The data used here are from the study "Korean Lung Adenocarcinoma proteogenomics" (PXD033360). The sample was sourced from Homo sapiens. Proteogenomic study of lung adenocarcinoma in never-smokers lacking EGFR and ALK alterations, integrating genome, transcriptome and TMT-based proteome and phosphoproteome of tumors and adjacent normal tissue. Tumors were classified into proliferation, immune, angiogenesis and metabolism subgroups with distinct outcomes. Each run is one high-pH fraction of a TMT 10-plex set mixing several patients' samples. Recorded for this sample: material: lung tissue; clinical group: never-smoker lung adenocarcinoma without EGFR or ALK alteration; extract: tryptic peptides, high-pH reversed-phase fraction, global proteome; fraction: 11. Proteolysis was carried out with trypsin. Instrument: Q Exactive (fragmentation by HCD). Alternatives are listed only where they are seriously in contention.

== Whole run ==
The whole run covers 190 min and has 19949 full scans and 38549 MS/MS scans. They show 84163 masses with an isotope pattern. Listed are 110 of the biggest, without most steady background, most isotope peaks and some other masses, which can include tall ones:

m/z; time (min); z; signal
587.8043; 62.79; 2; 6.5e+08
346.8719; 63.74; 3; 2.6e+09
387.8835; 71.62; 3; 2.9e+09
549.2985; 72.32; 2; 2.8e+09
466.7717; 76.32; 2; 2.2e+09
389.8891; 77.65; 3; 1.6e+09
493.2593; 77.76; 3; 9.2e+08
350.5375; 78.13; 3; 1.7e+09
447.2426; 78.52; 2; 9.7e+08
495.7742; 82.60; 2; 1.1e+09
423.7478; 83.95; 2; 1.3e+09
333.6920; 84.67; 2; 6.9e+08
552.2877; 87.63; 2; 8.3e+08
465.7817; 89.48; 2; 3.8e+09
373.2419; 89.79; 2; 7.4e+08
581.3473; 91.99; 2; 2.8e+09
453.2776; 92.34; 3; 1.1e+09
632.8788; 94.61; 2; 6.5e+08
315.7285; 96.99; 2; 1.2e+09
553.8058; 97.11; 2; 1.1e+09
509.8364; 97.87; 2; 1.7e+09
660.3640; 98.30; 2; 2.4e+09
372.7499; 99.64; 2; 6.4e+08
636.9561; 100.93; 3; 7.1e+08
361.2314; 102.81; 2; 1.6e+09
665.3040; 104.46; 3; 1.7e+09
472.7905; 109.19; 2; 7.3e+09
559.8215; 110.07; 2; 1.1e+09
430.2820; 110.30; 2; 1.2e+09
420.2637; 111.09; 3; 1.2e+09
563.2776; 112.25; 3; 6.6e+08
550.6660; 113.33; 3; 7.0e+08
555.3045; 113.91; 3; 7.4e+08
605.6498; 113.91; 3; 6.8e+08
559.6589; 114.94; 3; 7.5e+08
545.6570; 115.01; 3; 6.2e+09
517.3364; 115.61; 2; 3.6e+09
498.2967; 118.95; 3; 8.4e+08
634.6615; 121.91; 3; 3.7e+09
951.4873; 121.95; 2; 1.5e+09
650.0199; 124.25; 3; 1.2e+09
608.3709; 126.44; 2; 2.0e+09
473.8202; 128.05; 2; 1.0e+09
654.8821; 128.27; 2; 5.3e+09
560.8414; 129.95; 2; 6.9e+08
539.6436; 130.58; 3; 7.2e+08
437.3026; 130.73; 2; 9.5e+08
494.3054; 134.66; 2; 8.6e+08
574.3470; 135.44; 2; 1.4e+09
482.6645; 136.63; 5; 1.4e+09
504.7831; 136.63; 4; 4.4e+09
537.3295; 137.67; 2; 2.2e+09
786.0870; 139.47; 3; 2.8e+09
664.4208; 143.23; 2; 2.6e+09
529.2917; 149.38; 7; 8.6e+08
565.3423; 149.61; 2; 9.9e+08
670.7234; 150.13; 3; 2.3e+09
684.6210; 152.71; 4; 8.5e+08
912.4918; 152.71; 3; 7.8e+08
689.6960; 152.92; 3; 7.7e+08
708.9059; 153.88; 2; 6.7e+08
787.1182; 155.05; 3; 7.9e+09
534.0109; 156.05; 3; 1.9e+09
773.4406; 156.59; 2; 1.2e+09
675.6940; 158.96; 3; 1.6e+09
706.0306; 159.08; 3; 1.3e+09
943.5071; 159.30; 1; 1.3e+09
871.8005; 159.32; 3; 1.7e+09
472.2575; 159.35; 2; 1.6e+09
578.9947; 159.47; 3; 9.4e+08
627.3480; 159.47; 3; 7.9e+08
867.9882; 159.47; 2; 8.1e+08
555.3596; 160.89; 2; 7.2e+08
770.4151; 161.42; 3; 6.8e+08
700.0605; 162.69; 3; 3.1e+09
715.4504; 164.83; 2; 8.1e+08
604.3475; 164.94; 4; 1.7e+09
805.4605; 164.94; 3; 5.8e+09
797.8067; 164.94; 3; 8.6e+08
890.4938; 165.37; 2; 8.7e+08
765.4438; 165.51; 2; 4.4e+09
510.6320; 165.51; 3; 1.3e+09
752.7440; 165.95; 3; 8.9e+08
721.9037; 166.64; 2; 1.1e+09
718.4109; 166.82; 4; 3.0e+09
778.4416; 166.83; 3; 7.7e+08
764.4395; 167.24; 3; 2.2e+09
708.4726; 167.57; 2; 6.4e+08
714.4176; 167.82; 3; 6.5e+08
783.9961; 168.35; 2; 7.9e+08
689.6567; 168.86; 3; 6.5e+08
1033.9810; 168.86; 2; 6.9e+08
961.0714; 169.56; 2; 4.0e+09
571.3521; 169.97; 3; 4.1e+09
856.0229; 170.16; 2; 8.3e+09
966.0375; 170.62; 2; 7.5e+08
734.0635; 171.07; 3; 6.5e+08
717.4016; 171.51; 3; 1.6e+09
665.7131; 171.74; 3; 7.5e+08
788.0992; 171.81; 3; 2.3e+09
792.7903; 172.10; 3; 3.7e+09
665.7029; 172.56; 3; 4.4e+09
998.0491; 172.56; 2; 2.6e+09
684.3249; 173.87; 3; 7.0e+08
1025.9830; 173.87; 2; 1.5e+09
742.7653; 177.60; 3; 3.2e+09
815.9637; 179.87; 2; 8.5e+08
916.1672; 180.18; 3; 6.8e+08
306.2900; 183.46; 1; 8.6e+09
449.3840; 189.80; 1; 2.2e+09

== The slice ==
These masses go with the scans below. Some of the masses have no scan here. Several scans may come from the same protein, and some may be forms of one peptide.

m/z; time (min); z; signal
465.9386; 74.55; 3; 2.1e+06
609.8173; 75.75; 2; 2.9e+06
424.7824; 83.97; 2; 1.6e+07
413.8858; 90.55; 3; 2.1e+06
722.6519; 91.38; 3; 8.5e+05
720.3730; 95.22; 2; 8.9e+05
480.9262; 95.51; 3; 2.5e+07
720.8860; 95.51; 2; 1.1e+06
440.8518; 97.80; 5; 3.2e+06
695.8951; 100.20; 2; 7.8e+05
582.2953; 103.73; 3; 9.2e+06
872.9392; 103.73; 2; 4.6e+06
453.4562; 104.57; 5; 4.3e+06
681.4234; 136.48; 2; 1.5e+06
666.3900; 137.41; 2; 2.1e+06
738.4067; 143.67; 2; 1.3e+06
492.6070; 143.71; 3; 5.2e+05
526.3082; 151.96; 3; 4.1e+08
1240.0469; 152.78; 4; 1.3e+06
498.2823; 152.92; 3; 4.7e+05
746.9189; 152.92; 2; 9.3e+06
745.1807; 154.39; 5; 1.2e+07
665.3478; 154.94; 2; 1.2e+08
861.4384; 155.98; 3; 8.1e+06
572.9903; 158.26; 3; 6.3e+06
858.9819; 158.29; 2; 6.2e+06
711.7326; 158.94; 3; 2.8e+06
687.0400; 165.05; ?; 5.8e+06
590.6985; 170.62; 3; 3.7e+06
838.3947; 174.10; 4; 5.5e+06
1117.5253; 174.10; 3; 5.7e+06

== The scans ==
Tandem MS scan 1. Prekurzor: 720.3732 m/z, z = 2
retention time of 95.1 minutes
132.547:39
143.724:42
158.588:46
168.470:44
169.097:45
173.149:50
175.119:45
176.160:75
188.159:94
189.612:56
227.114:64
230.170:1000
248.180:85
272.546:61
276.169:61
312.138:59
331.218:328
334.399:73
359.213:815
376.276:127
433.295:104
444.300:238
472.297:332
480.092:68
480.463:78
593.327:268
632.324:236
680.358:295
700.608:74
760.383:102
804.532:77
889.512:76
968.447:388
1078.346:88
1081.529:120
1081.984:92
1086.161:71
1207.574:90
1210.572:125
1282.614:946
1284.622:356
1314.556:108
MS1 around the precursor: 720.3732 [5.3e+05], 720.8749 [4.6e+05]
Interpreted peaks: y1 376.28, y2 433.30, y3 593.33, y4 680.36, y6 968.45, y7 1081.53, b1 359.21, b2 472.30, b3 632.32, b4 760.38, a1 331.22, a2 444.30, tag ion 230.17
Proposed sequence: [+229.1629]-EIC[+57.0215]QSC[+57.0215]GK[+229.1629] - firm
Protein: Collagen alpha-5(VI) chain (COL6A5, A8TX70)

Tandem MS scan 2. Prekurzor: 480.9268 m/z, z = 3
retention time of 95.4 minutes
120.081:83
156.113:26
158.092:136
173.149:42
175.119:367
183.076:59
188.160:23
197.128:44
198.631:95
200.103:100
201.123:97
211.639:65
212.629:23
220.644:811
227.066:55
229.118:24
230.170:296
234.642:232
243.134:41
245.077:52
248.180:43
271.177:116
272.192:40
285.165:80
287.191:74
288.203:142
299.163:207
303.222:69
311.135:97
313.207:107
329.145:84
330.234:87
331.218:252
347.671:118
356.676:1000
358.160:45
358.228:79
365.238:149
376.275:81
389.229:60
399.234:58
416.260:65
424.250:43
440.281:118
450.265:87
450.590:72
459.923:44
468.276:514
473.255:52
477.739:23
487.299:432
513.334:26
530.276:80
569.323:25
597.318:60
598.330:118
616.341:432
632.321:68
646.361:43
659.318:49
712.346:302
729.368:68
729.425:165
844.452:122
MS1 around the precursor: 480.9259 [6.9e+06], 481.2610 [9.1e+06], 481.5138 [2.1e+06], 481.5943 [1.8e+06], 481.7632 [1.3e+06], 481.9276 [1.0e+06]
Interpreted peaks: y1 175.12, y2 288.20, y3 416.26, y4 487.30, y5 616.34, y6 729.43, y7 844.45, b1 331.22, b2 468.28, b2++ 234.64, b3 597.32, b3++ 299.16, b4 712.35, b4++ 356.68, b6++ 477.74, y1-NH3 158.09, y2-NH3 271.18, y3-NH3 399.23, y5-H2O 598.33, b2-H2O 450.27, b4-H2O++ 347.67, a1 303.22, a2 440.28, a3 569.32, internal AQ 200.10, internal DI-CO 201.12, internal ED-H2O 227.07, internal DI 229.12, internal IE 243.13, internal ED 245.08, internal EAQ-H2O 311.14, internal EAQ 329.15, internal EDI 358.16, tag ion 230.17
Proposed sequence: [+229.1629]-THEDIEAQIR - firm
Protein: Splicing factor 3B subunit 1 (SF3B1, O75533)

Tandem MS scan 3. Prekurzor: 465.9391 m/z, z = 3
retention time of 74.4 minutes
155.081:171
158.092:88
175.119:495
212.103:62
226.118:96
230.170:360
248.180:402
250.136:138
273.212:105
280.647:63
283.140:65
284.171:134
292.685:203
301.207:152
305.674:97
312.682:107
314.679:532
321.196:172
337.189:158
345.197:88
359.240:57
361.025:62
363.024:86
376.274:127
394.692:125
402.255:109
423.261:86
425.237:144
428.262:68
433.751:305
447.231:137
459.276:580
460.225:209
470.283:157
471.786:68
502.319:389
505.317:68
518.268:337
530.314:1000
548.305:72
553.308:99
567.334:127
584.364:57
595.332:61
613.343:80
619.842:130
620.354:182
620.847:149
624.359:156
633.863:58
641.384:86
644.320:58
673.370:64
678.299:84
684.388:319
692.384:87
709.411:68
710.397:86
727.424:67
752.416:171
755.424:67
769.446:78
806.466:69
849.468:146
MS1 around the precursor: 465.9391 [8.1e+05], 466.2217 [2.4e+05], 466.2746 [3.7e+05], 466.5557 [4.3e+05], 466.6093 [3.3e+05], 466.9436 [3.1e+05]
Interpreted peaks: y1 175.12, y5 584.36, y5++ 292.69, y6 641.38, y6++ 321.20, y8 769.45, y9++ 433.75, y12++ 548.31, b1 301.21, b2 402.26, b3 459.28, b4 530.31, b6 684.39, b7 755.42, y1-NH3 158.09, y4-NH3 470.28, y5-NH3 567.33, y5-NH3++ 284.17, y6-NH3 624.36, y6-NH3++ 312.68, y8-NH3 752.42, y9-NH3 849.47, y9-NH3++ 425.24, a1 273.21, a4 502.32, internal PG 155.08, internal GPG 212.10, internal GAP 226.12, internal GAPG 283.14, tag ion 230.17
Proposed sequence: [+229.1629]-ATGAPGAGPGVRR - firm
Protein: Sterol 26-hydroxylase, mitochondrial (CYP27A1, Q02318)

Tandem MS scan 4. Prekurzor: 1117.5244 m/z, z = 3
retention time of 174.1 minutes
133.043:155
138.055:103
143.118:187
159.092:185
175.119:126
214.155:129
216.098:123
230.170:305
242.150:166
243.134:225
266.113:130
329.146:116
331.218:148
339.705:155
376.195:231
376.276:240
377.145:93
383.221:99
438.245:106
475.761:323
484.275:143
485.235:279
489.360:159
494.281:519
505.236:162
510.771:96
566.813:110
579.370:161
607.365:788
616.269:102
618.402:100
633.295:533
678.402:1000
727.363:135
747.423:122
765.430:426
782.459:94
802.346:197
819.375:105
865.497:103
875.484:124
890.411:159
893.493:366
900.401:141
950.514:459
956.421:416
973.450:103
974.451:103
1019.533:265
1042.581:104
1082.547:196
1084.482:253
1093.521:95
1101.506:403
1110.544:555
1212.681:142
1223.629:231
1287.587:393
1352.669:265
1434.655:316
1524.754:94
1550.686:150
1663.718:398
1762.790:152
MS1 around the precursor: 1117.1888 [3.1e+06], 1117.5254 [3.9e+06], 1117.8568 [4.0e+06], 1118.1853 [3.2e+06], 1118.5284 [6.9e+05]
Interpreted peaks: y1 175.12, y3 376.20, y4 505.24, y5 633.30, y6 819.38, y7 890.41, b1 331.22, b2 494.28, b3 607.37, b4 678.40, b5 765.43, b6 893.49, b7 950.51, b8 1110.54, b9 1223.63, b10 1352.67, b12 1524.75, y5-NH3 616.27, y6-NH3 802.35, y8-CH4SO 973.45, y9-CH4SO 1101.51, y10-CH4SO 1287.59, y11-CH4SO 1434.66, y13-CH4SO 1663.72, y14-CH4SO 1762.79, b5-H2O 747.42, b6-H2O 875.48, b8-NH3 1093.52, a3 579.37, a6 865.50, a8 1082.55, internal SQ 216.10, internal LE 243.13, internal VND 329.15, internal NDF 377.15, immonium C(cam) 133.04, immonium W 159.09, tag ion 230.17, y8-CH4SO isotope 974.45
Proposed sequence: [+229.1629]-TYIASQGC[+57.0215]LEATVNDFWQM[+15.9949]AWQENSR - good
Protein: Tyrosine-protein phosphatase non-receptor type 6 (PTPN6, P29350)

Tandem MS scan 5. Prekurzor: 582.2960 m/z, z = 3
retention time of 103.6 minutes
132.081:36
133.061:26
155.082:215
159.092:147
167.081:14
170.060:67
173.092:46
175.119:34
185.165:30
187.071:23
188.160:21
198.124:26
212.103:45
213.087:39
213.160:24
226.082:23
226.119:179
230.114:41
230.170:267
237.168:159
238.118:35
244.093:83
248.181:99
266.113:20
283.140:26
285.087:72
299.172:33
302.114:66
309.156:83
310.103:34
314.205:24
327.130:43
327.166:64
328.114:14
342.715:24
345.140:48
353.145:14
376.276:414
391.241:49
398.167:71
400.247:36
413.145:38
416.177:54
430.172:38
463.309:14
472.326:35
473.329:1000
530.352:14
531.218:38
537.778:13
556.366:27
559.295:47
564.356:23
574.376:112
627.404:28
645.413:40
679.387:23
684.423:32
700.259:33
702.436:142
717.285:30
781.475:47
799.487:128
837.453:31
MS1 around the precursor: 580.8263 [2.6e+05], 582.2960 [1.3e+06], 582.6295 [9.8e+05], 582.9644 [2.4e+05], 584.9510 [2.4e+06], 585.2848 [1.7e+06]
Interpreted peaks: y1 376.28, y2 473.33, y2++ 237.17, y3 574.38, y4 645.41, y5 702.44, y6 799.49, y6++ 400.25, b2 302.11, b3 430.17, b4 531.22, b6 717.29, y3-H2O 556.37, y4-H2O 627.40, y4-H2O++ 314.21, y5-H2O 684.42, y5-H2O++ 342.72, y6-H2O 781.48, y6-H2O++ 391.24, b3-NH3 413.15, b6-NH3 700.26, internal PG 155.08, internal TA 173.09, internal AD 187.07, internal QT-H2O 212.10, internal PGA 226.12, internal QT 230.11, internal DQ 244.09, internal QTP-H2O 309.16, internal DQT-H2O 327.13, internal QTP 327.17, internal DQT 345.14, internal DQTA 416.18, immonium W 159.09, tag ion 230.17
Proposed sequence: WDQTADQTPGATPK[+229.1629] - firm
Protein: Splicing factor 3B subunit 1 (SF3B1, O75533)

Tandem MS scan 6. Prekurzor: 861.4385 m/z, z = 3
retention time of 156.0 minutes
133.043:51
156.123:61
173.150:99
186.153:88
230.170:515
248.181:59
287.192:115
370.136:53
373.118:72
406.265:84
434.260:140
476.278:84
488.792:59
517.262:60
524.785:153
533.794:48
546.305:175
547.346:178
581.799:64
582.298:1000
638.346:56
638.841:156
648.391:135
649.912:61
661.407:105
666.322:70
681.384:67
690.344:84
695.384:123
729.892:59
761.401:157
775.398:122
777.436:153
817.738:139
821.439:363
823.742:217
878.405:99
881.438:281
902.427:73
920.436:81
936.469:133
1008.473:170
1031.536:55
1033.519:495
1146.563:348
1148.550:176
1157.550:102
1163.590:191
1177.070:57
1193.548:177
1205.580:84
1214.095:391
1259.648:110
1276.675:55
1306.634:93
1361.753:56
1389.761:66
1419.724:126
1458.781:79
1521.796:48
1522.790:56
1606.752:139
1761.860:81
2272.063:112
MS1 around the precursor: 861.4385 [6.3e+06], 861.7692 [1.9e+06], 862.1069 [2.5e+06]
Interpreted peaks: y4 661.41, y5 821.44, y6 936.47, y7 1033.52, y7++ 517.26, y8 1193.55, y9 1306.63, y10 1419.72, b1 287.19, b2 434.26, b3 547.35, b4 648.39, b5 777.44, b7++ 524.79, b8 1163.59, b8++ 582.30, b9 1276.68, b9++ 638.84, b10 1389.76, b10++ 695.38, b11++ 775.40, b13 1761.86, b13++ 881.44, b7-NH3 1031.54, b8-NH3 1146.56, b9-NH3 1259.65, a2 406.27, internal C[+57.0215]PD 373.12, internal DC[+57.0215]GK[+229.1629] 690.34, internal PDC[+57.0215]GK[+229.1629]D 902.43, immonium C(cam) 133.04, tag ion 230.17
Proposed sequence: [+229.1629]-GFLTERDDILC[+57.0215]PDC[+57.0215]GK[+229.1629]DI - firm
Protein: Four and a half LIM domains protein 2 (FHL2, Q14192)

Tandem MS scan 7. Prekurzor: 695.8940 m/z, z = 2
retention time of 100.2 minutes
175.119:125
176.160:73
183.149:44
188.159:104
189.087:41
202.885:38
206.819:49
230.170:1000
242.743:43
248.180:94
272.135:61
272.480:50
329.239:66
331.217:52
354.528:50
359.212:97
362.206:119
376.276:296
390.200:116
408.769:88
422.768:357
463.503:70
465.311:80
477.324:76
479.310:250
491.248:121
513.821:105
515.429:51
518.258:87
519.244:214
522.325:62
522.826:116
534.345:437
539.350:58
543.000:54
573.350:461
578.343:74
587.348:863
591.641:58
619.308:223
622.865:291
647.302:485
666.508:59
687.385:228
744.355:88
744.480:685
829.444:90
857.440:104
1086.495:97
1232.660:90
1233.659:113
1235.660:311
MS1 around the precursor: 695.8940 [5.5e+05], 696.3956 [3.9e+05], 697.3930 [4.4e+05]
Interpreted peaks: y1 376.28, y2 477.32, y3 534.35, y5 744.48, b1 390.20, b2 519.24, b3 647.30, b4 744.36, b5 857.44, a1 362.21, a2 491.25, a3 619.31, a5 829.44, prec-NH3++ 687.39, tag ion 230.17
Proposed sequence: [+229.1629]-C[+57.0215]Q[+0.9840]QPIGTK[+229.1629] - fair; [+229.1629]-C[+57.0215]QQ[+0.9840]PIGTK[+229.1629] - speculative
Protein: Four and a half LIM domains protein 2 (FHL2, Q14192)

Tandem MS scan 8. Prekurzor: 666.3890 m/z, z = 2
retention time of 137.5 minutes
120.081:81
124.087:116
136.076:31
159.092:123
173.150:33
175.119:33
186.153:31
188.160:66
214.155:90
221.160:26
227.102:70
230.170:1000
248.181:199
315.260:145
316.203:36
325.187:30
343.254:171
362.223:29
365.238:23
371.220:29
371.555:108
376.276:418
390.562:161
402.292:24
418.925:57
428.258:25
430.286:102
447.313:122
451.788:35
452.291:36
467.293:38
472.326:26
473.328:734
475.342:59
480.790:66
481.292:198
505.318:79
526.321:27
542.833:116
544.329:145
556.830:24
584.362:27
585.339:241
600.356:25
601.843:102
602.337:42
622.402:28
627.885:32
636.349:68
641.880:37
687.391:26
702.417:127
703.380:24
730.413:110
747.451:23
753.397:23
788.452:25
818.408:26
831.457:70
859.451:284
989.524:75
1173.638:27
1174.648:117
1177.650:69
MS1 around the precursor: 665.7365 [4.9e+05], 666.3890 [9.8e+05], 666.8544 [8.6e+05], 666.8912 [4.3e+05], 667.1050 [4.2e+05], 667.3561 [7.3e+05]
Interpreted peaks: y1 376.28, y2 473.33, y4 788.45, y6 989.52, b1 343.25, b2 430.29, b3 544.33, b4 730.41, b5 859.45, y3-H2O 584.36, y3-NH3 585.34, b3-H2O 526.32, a1 315.26, a2 402.29, a4 702.42, a5 831.46, internal EP 227.10, immonium W 159.09, tag ion 230.17
Proposed sequence: [+229.1629]-LSNWEPK[+229.1629] - firm
Protein: Baculoviral IAP repeat-containing protein 2 (BIRC2, Q13490) (or a close relative)

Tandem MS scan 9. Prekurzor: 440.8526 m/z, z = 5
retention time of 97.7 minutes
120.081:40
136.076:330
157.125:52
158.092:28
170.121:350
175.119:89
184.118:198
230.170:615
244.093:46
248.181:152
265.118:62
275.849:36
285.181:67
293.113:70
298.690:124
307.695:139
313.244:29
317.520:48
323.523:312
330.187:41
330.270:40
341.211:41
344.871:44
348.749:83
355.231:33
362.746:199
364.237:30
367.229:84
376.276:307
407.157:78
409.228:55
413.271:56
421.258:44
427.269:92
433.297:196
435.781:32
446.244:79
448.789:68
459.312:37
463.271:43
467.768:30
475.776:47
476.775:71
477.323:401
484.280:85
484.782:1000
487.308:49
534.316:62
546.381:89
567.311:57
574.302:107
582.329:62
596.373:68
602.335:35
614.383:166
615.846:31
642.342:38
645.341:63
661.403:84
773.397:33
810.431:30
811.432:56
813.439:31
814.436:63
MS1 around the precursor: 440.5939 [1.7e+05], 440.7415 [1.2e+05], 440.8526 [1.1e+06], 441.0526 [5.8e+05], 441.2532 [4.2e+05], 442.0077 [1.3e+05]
Interpreted peaks: y1 376.28, y2 477.32, y3 614.38, y3++ 307.70, y4++ 364.24, y5++ 421.26, y7++ 567.31, b1 367.23, b1++ 184.12, b2++ 362.75, b3++ 427.27, b3+++ 285.18, b4++ 484.78, b4+++ 323.52, b5++ 534.32, b6++ 615.85, y2-H2O 459.31, y3-H2O 596.37, y3-H2O++ 298.69, y4-H2O++ 355.23, y6-H2O++ 476.78, b4-H2O++ 475.78, internal EN 244.09, internal YE-CO 265.12, internal YE 293.11, internal YEN 407.16, internal K[+229.1629]E 487.31, internal K[+229.1629]ED 602.34, immonium Y 136.08, tag ion 230.17
Proposed sequence: [+229.1629]-HK[+229.1629]EDVYENLHTK[+229.1629] - firm
Protein: Tyrosine-protein phosphatase non-receptor type 6 (PTPN6, P29350)

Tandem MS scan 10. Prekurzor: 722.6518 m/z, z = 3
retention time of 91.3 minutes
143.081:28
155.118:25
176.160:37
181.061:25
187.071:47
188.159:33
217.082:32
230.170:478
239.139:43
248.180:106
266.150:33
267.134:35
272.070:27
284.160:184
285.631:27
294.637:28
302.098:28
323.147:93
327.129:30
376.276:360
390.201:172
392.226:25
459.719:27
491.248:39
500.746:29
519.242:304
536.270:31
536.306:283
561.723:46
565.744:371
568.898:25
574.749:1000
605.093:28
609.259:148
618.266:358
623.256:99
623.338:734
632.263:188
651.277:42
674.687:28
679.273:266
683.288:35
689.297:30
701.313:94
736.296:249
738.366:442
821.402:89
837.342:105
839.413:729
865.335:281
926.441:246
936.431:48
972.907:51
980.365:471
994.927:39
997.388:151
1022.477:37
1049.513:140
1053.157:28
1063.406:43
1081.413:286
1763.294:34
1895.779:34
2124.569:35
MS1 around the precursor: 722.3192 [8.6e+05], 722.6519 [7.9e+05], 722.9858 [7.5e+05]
Interpreted peaks: y1 376.28, y2 536.31, y3 623.34, y4 738.37, y5 839.41, y6 926.44, b1 390.20, b2 519.24, b3 679.27, b4 736.30, b5 865.34, b6 980.37, y5-H2O 821.40, b7-CH4SO 1063.41, a2 491.25, a3 651.28, a5 837.34, prec-CH4SO+++ 701.31, internal GE 187.07, internal TD 217.08, internal GED 302.10, tag ion 230.17
Proposed sequence: [+229.1629]-C[+57.0215]EC[+57.0215]GEDM[+15.9949]LSTDSC[+57.0215]K[+229.1629] - good
Protein: Integrin beta-6 (ITGB6, P18564)

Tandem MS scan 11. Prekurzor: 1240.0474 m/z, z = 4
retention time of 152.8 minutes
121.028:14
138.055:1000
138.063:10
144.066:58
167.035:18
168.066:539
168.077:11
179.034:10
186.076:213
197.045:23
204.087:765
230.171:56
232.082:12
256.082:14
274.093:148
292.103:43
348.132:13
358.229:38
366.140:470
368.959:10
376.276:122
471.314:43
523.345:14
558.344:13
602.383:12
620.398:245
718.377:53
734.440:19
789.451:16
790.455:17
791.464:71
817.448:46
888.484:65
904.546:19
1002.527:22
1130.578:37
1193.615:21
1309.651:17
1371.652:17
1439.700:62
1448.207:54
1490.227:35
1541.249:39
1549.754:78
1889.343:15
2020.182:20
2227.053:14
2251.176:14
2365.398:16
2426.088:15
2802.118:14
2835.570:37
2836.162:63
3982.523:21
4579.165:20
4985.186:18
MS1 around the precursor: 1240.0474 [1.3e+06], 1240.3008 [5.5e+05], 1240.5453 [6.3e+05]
Interpreted peaks: y1 376.28, y2 523.35, y3 620.40, y4 734.44, y5 791.46, y6 904.55, y8 1193.62, b1 358.23, b2 471.31, b3 558.34, b4 718.38, b5 817.45, b6 888.48, b7 1002.53, b8 1130.58, y3-H2O 602.38, b11-NH3 1371.65, a5 789.45, HexNAc fragment oxonium 138.06, HexNAc fragment oxonium 144.07, HexNAc-2H2O oxonium 168.07, HexNAc-H2O oxonium 186.08, HexNAc oxonium 204.09, HexHexNAc oxonium 366.14, Y0++ 1448.21, Y1++ 1549.75, tag ion 230.17, a5 isotope 790.46
Proposed sequence: [+229.1629]-QLSC[+57.0215]VANQNGSQADC[+57.0215]ELGNPFK[+229.1629] with an N-glycan of about 2061 Da, composition not settled, taking the precursor as the M+1 isotope peak - good
Protein: Integrin alpha-6 (ITGA6, P23229)

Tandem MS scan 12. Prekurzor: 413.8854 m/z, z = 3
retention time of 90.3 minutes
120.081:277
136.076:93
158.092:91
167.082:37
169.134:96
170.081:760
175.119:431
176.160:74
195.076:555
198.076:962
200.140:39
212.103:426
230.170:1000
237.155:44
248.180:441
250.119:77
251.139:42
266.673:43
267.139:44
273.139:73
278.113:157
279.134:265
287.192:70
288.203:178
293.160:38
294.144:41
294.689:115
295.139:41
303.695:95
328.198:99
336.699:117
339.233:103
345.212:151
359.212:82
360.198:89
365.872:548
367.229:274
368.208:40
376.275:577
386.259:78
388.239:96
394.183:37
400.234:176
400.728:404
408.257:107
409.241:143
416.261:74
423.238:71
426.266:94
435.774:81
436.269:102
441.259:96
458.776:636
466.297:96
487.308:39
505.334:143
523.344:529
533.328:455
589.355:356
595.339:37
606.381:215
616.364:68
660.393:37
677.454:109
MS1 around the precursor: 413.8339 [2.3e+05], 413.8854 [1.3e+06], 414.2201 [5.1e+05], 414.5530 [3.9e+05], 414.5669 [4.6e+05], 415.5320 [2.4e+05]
Interpreted peaks: no assignments
Proposed sequence: unknown

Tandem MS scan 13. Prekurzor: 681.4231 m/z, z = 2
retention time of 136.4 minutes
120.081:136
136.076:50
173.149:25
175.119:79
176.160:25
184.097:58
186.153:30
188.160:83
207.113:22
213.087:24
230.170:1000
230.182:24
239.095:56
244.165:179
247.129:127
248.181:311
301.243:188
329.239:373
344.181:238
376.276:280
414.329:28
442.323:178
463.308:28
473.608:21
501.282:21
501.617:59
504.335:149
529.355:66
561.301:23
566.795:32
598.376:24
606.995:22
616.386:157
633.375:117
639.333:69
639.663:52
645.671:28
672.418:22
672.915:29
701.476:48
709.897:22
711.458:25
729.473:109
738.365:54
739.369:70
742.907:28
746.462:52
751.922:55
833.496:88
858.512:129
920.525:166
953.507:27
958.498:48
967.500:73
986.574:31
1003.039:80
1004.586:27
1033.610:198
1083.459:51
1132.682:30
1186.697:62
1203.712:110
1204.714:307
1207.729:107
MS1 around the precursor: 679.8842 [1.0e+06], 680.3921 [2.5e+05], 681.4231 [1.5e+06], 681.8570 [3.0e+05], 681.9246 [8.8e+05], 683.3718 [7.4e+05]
Interpreted peaks: y1 376.28, y2 504.34, y3 633.38, y4 746.46, y5 833.50, y6 920.53, y7 1033.61, b1 329.24, b2 442.32, b3 529.36, b4 616.39, b5 729.47, b6 858.51, b7 986.57, b4-H2O 598.38, b5-H2O 711.46, a1 301.24, a2 414.33, a5 701.48, prec-H2O++ 672.42, prec-NH3++ 672.92, tag ion 230.17
Proposed sequence: [+229.1629]-VISSIEQK[+229.1629] - tentative; [+229.1629]-VLSSIEQK[+229.1629] - speculative
Protein: 14-3-3 protein beta/alpha (YWHAB, P31946) (or a close relative)

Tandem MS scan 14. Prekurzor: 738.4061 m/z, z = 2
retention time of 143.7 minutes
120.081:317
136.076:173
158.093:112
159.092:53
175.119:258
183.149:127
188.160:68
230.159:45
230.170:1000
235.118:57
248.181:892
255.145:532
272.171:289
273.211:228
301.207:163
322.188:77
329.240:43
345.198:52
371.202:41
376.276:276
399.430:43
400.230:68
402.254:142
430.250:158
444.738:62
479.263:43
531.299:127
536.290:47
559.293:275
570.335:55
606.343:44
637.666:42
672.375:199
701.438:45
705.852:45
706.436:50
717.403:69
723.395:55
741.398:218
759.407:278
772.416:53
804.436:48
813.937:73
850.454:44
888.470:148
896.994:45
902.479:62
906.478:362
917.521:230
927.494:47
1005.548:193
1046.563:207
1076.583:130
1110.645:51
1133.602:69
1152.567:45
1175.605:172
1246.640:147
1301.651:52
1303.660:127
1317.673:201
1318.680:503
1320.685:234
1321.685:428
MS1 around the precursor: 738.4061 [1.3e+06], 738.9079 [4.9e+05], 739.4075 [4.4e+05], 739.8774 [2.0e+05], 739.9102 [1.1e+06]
Interpreted peaks: y1 175.12, y2 272.17, y4 400.23, y6 570.34, y7 717.40, y8 804.44, y9 917.52, y10 1046.56, y11 1175.61, b1 301.21, b2 430.25, b3 559.29, b4 672.38, b5 759.41, b6 906.48, b7 1005.55, b8 1076.58, b9 1133.60, y1-NH3 158.09, y2-NH3 255.15, b5-H2O 741.40, b6-H2O 888.47, a1 273.21, a2 402.25, a3 531.30, immonium F 120.08, tag ion 230.17
Proposed sequence: [+229.1629]-AEELSFVAGAPR - firm
Protein: Integrin alpha-7 (ITGA7, Q13683)

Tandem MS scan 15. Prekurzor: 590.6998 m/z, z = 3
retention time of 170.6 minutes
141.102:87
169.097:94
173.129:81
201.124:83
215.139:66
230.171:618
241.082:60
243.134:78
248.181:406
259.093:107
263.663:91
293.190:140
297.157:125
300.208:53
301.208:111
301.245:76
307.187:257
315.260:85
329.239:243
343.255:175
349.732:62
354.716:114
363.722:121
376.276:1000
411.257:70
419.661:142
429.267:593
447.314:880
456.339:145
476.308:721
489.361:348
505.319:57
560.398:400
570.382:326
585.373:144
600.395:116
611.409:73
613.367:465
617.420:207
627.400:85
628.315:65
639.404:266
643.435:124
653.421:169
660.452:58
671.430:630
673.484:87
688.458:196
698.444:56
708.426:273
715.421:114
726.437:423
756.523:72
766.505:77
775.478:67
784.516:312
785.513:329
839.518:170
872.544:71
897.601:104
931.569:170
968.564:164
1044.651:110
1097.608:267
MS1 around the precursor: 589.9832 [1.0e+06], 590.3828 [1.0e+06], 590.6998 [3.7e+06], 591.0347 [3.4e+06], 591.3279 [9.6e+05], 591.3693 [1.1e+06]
Interpreted peaks: y1 376.28, y2 447.31, y3 560.40, y4 673.48, y6 931.57, y7 1044.65, b1 301.21, b2 429.27, b4 639.40, b5 726.44, b6 839.52, b7 968.56, b8 1097.61, y5-H2O 784.52, b2-H2O 411.26, b5-H2O 708.43, a4 611.41, a5 698.44, tag ion 230.17
Proposed sequence: [+229.1629]-AQPLSLEELLAK[+229.1629] - firm
Protein: Probable ATP-dependent RNA helicase DDX23 (DDX23, Q9BUQ8)

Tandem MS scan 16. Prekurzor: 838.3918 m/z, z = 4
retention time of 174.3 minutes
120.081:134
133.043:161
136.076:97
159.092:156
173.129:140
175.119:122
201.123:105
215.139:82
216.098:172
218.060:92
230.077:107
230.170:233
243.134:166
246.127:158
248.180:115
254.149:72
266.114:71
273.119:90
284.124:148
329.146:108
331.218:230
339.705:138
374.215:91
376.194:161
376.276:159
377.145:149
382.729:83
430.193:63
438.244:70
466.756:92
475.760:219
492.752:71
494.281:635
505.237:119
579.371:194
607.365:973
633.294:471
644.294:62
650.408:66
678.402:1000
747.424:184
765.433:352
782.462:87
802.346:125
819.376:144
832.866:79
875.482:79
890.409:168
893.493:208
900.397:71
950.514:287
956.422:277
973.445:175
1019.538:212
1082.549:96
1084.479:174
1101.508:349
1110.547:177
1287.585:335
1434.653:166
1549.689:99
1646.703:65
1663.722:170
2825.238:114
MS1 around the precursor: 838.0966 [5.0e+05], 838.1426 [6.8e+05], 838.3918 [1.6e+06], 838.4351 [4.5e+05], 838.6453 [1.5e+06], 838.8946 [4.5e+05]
Same neutral mass as scan 4, in a different charge state and at about the same time. Shared peaks include that scan's b7, b8, y1, y3, y4, y5, y6 and y7.
Interpreted peaks: y1 175.12, y3 376.19, y4 505.24, y5 633.29, y6 819.38, y7 890.41, b1 331.22, b2 494.28, b3 607.37, b4 678.40, b5 765.43, b6 893.49, b7 950.51, b8 1110.55, y6-NH3 802.35, y8-CH4SO 973.45, y9-CH4SO 1101.51, y10-CH4SO 1287.59, y11-CH4SO 1434.65, y12-CH4SO 1549.69, y13-CH4SO 1663.72, b5-H2O 747.42, b6-H2O 875.48, a3 579.37, a4 650.41, a8 1082.55, internal TV-CO 173.13, internal TV 201.12, internal LE-CO 215.14, internal SQ 216.10, internal GC[+57.0215] 218.06, internal ND 230.08, internal LE 243.13, internal SQG 273.12, internal VND 329.15, internal NDF 377.15, internal TVND 430.19, immonium F 120.08, immonium C(cam) 133.04, immonium Y 136.08, immonium W 159.09, tag ion 230.17
Proposed sequence: [+229.1629]-TYIASQGC[+57.0215]LEATVNDFWQM[+15.9949]AWQENSR - firm
Protein: Tyrosine-protein phosphatase non-receptor type 6 (PTPN6, P29350)

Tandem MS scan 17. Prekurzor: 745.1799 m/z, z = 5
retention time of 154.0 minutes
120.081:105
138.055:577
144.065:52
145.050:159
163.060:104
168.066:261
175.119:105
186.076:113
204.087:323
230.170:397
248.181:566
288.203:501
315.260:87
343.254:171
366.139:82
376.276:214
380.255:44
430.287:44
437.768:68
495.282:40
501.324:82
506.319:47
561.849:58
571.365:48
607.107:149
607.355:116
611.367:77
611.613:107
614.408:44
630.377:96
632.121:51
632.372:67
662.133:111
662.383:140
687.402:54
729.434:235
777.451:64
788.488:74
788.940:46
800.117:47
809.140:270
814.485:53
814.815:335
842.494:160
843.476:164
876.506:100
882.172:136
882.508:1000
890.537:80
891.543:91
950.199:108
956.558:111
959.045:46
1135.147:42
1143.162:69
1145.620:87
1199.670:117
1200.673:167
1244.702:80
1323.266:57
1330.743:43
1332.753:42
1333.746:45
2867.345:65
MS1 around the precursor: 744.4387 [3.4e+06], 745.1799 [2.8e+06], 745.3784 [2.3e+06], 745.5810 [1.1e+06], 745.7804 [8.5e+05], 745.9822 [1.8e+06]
Interpreted peaks: no assignments
Proposed sequence: not identified

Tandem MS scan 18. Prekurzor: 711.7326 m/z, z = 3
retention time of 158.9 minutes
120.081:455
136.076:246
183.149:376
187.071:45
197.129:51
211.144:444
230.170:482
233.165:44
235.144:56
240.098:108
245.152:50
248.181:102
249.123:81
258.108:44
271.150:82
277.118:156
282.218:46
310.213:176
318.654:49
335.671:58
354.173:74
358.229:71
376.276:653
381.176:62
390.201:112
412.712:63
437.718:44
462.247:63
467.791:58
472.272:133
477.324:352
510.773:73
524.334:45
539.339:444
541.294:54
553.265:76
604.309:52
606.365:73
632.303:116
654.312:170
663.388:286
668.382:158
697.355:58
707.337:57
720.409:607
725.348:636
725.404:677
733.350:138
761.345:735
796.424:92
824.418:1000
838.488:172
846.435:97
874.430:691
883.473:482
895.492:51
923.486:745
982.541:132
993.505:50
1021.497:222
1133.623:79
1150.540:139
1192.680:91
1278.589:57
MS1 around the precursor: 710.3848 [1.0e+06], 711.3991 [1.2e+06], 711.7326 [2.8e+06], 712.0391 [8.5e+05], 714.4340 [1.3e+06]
Interpreted peaks: no assignments
Proposed sequence: no peptide assigned

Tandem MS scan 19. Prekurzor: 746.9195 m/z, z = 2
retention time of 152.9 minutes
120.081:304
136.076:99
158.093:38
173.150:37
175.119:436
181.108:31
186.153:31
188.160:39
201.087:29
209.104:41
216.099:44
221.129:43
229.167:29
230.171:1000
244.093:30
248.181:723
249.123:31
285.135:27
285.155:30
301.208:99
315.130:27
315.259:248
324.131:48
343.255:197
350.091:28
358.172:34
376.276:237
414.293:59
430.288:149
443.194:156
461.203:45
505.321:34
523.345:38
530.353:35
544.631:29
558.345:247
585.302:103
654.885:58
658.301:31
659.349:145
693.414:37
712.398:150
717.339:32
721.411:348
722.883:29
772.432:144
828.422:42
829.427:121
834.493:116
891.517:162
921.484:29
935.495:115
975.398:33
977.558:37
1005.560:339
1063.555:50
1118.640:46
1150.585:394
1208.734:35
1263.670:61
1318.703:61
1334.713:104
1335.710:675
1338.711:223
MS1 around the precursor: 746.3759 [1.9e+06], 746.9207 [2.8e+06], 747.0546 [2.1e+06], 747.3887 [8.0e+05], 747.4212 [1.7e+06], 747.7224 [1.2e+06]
Interpreted peaks: y1 175.12, y6 659.35, y7 772.43, y8 935.50, y9 1063.56, y10 1150.59, b1 343.26, b2 430.29, b3 558.35, b4 721.41, b5 834.49, b6 891.52, b7 1005.56, b8 1118.64, y1-NH3 158.09, y3-NH3 358.17, y5-NH3 585.30, a1 315.26, a3 530.35, a4 693.41, a7 977.56, internal AE 201.09, internal SQ 216.10, internal LGN 285.16, immonium Y 136.08, tag ion 230.17
Proposed sequence: [+229.1629]-LSQYLGNIAER - firm
Protein: Collagen alpha-5(VI) chain (COL6A5, A8TX70)

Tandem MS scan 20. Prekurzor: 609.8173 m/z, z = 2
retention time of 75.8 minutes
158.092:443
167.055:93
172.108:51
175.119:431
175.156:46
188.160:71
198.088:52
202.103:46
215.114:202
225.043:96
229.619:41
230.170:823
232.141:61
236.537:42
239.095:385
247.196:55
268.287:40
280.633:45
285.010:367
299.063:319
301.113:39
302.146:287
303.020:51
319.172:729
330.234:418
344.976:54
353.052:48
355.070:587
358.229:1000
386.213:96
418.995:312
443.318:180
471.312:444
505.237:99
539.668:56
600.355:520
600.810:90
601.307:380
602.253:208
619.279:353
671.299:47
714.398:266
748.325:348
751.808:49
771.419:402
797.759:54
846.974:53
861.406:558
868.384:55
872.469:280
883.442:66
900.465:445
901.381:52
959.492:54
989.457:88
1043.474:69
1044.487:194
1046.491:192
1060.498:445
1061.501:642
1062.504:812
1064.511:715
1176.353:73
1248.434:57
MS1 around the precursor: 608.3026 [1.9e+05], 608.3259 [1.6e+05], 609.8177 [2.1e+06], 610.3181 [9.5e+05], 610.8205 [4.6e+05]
Interpreted peaks: y1 175.12, y2 232.14, y3 319.17, y5 505.24, y6 619.28, y7 748.33, y8 861.41, b1 358.23, b2 471.31, b3 600.36, b4 714.40, b5 771.42, b6 900.47, y1-NH3 158.09, y2-NH3 215.11, y3-NH3 302.15, y6-NH3 602.25, b6-NH3 883.44, a1 330.23, a2 443.32, a6 872.47, prec-H2O++ 600.81, prec-NH3++ 601.31, internal ENG 301.11, tag ion 230.17
Proposed sequence: [+229.1629]-QIENGESGR - firm
Protein: Ubiquitin carboxyl-terminal hydrolase 11 (USP11, P51784)

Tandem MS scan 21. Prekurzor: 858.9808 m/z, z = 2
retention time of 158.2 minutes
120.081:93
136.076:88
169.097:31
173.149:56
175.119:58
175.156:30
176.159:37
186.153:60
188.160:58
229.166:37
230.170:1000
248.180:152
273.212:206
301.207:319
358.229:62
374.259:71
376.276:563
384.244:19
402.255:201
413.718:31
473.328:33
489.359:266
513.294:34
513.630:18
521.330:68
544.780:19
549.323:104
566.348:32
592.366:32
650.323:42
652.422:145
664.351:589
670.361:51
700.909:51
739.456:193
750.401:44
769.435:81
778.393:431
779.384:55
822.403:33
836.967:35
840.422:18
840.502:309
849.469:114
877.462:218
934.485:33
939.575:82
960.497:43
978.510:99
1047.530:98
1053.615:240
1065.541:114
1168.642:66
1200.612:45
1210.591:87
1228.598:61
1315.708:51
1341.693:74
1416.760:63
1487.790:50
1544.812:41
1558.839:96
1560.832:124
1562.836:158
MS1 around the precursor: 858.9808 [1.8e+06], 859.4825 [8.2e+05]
Interpreted peaks: y1 376.28, y2 489.36, y3 652.42, y4 739.46, y5 840.50, y6 939.58, y7 1053.62, y8 1168.64, y9 1315.71, y10 1416.76, b1 301.21, b2 402.26, b3 549.32, b4 664.35, b5 778.39, b6 877.46, b7 978.51, b8 1065.54, b9 1228.60, b10 1341.69, b2-H2O 384.24, b7-H2O 960.50, b8-H2O 1047.53, b9-H2O 1210.59, a1 273.21, a2 374.26, a3 521.33, a5 750.40, a6 849.47, a9 1200.61, immonium F 120.08, immonium Y 136.08, tag ion 230.17
Proposed sequence: [+229.1629]-ATFDNVTSYLK[+229.1629] - firm
Protein: tRNA (guanine-N(7)-)-methyltransferase non-catalytic subunit WDR4 (WDR4, P57081)

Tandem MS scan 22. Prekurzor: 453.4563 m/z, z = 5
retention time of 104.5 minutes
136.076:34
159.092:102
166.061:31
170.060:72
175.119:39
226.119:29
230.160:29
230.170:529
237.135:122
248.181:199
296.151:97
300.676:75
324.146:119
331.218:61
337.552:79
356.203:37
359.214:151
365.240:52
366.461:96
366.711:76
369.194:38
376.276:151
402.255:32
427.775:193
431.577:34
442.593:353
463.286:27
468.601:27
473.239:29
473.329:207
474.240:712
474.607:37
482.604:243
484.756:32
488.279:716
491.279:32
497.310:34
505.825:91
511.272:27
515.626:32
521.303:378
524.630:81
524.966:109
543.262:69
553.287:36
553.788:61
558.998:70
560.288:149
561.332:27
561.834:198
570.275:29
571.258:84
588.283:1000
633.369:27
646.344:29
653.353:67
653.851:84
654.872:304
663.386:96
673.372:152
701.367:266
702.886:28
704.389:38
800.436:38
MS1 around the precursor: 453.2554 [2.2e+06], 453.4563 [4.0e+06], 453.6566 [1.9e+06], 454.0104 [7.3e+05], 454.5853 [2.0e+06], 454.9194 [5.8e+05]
Interpreted peaks: y1 376.28, y2 473.33, y5++ 427.78, y6++ 505.83, y6+++ 337.55, y8++ 663.39, y8+++ 442.59, y9+++ 488.28, y10+++ 521.30, y11+++ 559.00, b1 359.21, b2 474.24, b3 588.28, b4 701.37, b5 800.44, y6-NH3++ 497.31, y7-NH3++ 561.83, y8-NH3++ 654.87, b3-H2O 570.28, b3-NH3 571.26, b7-H2O++ 553.29, a1 331.22, a3 560.29, a4 673.37, internal PQ 226.12, internal VH 237.14, internal HW-CO 296.15, internal HW 324.15, immonium W 159.09, tag ion 230.17, b7-H2O++ isotope 553.79
Proposed sequence: [+229.1629]-EDNLVHWERPQRPK[+229.1629] selected as M+1 - firm
Protein: Pregnancy zone protein (PZP, P20742)

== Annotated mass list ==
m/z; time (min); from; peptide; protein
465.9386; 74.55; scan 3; [+229.1629]-ATGAPGAGPGVRR; CYP27A1
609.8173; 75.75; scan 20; [+229.1629]-QIENGESGR; USP11
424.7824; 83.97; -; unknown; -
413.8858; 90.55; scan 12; unknown; -
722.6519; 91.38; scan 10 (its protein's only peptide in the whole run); [+229.1629]-C[+57.0215]EC[+57.0215]GEDM[+15.9949]LSTDSC[+57.0215]K[+229.1629]; ITGB6 (rests on one peptide)
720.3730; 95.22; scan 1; [+229.1629]-EIC[+57.0215]QSC[+57.0215]GK[+229.1629]; COL6A5
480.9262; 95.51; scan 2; [+229.1629]-THEDIEAQIR; SF3B1
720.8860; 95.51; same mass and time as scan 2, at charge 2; [+229.1629]-THEDIEAQIR; SF3B1
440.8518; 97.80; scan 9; [+229.1629]-HK[+229.1629]EDVYENLHTK[+229.1629]; PTPN6
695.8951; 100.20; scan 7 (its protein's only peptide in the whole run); [+229.1629]-C[+57.0215]Q[+0.9840]QPIGTK[+229.1629] (site uncertain); FHL2 (rests on one peptide)
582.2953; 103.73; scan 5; WDQTADQTPGATPK[+229.1629]; SF3B1
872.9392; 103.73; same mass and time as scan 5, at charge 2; WDQTADQTPGATPK[+229.1629]; SF3B1
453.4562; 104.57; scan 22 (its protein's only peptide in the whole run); [+229.1629]-EDNLVHWERPQRPK[+229.1629] selected as M+1; PZP (rests on one peptide)
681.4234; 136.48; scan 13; [+229.1629]-VISSIEQK[+229.1629] (I or L uncertain); YWHAB (or a close relative)
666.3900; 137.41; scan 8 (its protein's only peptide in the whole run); [+229.1629]-LSNWEPK[+229.1629]; BIRC2 (or a close relative) (rests on one peptide)
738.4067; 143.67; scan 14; [+229.1629]-AEELSFVAGAPR; ITGA7
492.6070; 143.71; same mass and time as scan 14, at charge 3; [+229.1629]-AEELSFVAGAPR; ITGA7
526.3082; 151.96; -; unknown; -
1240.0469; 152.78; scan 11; [+229.1629]-QLSC[+57.0215]VANQNGSQADC[+57.0215]ELGNPFK[+229.1629], glycosylated (about 2061 Da of glycan, composition uncertain), taking the precursor as the M+1 isotope peak; ITGA6
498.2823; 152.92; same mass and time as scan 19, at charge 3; [+229.1629]-LSQYLGNIAER; COL6A5
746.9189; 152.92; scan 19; [+229.1629]-LSQYLGNIAER; COL6A5
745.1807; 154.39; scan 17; unknown; -
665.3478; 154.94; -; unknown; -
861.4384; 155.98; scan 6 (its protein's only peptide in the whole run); [+229.1629]-GFLTERDDILC[+57.0215]PDC[+57.0215]GK[+229.1629]DI; FHL2 (rests on one peptide)
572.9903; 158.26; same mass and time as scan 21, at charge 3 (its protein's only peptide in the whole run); [+229.1629]-ATFDNVTSYLK[+229.1629]; WDR4 (rests on one peptide)
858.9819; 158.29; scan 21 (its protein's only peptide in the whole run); [+229.1629]-ATFDNVTSYLK[+229.1629]; WDR4 (rests on one peptide)
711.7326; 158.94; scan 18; unknown; -
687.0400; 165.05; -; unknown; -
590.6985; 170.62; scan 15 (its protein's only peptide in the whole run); [+229.1629]-AQPLSLEELLAK[+229.1629]; DDX23 (rests on one peptide)
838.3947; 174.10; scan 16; [+229.1629]-TYIASQGC[+57.0215]LEATVNDFWQM[+15.9949]AWQENSR; PTPN6
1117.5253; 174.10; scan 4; [+229.1629]-TYIASQGC[+57.0215]LEATVNDFWQM[+15.9949]AWQENSR; PTPN6

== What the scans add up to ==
- Scans 1 and 19: 2 peptides of Collagen alpha-5(VI) chain (COL6A5, A8TX70). These scans cover residues 1181-1188 and 1374-1384 of its 2615 residues.
- Scans 2 and 5: 2 peptides of Splicing factor 3B subunit 1 (SF3B1, O75533). These scans cover residues 7-16 and 200-213 of its 1304 residues.
- Scans 4, 9 and 16: 2 peptides of Tyrosine-protein phosphatase non-receptor type 6 (PTPN6, P29350). These scans cover residues 320-345 and 559-570 of its 595 residues.
- Scans 6 and 7: 2 peptides of Four and a half LIM domains protein 2 (FHL2, Q14192). These scans cover residues 132-139 and 262-279 of its 279 residues.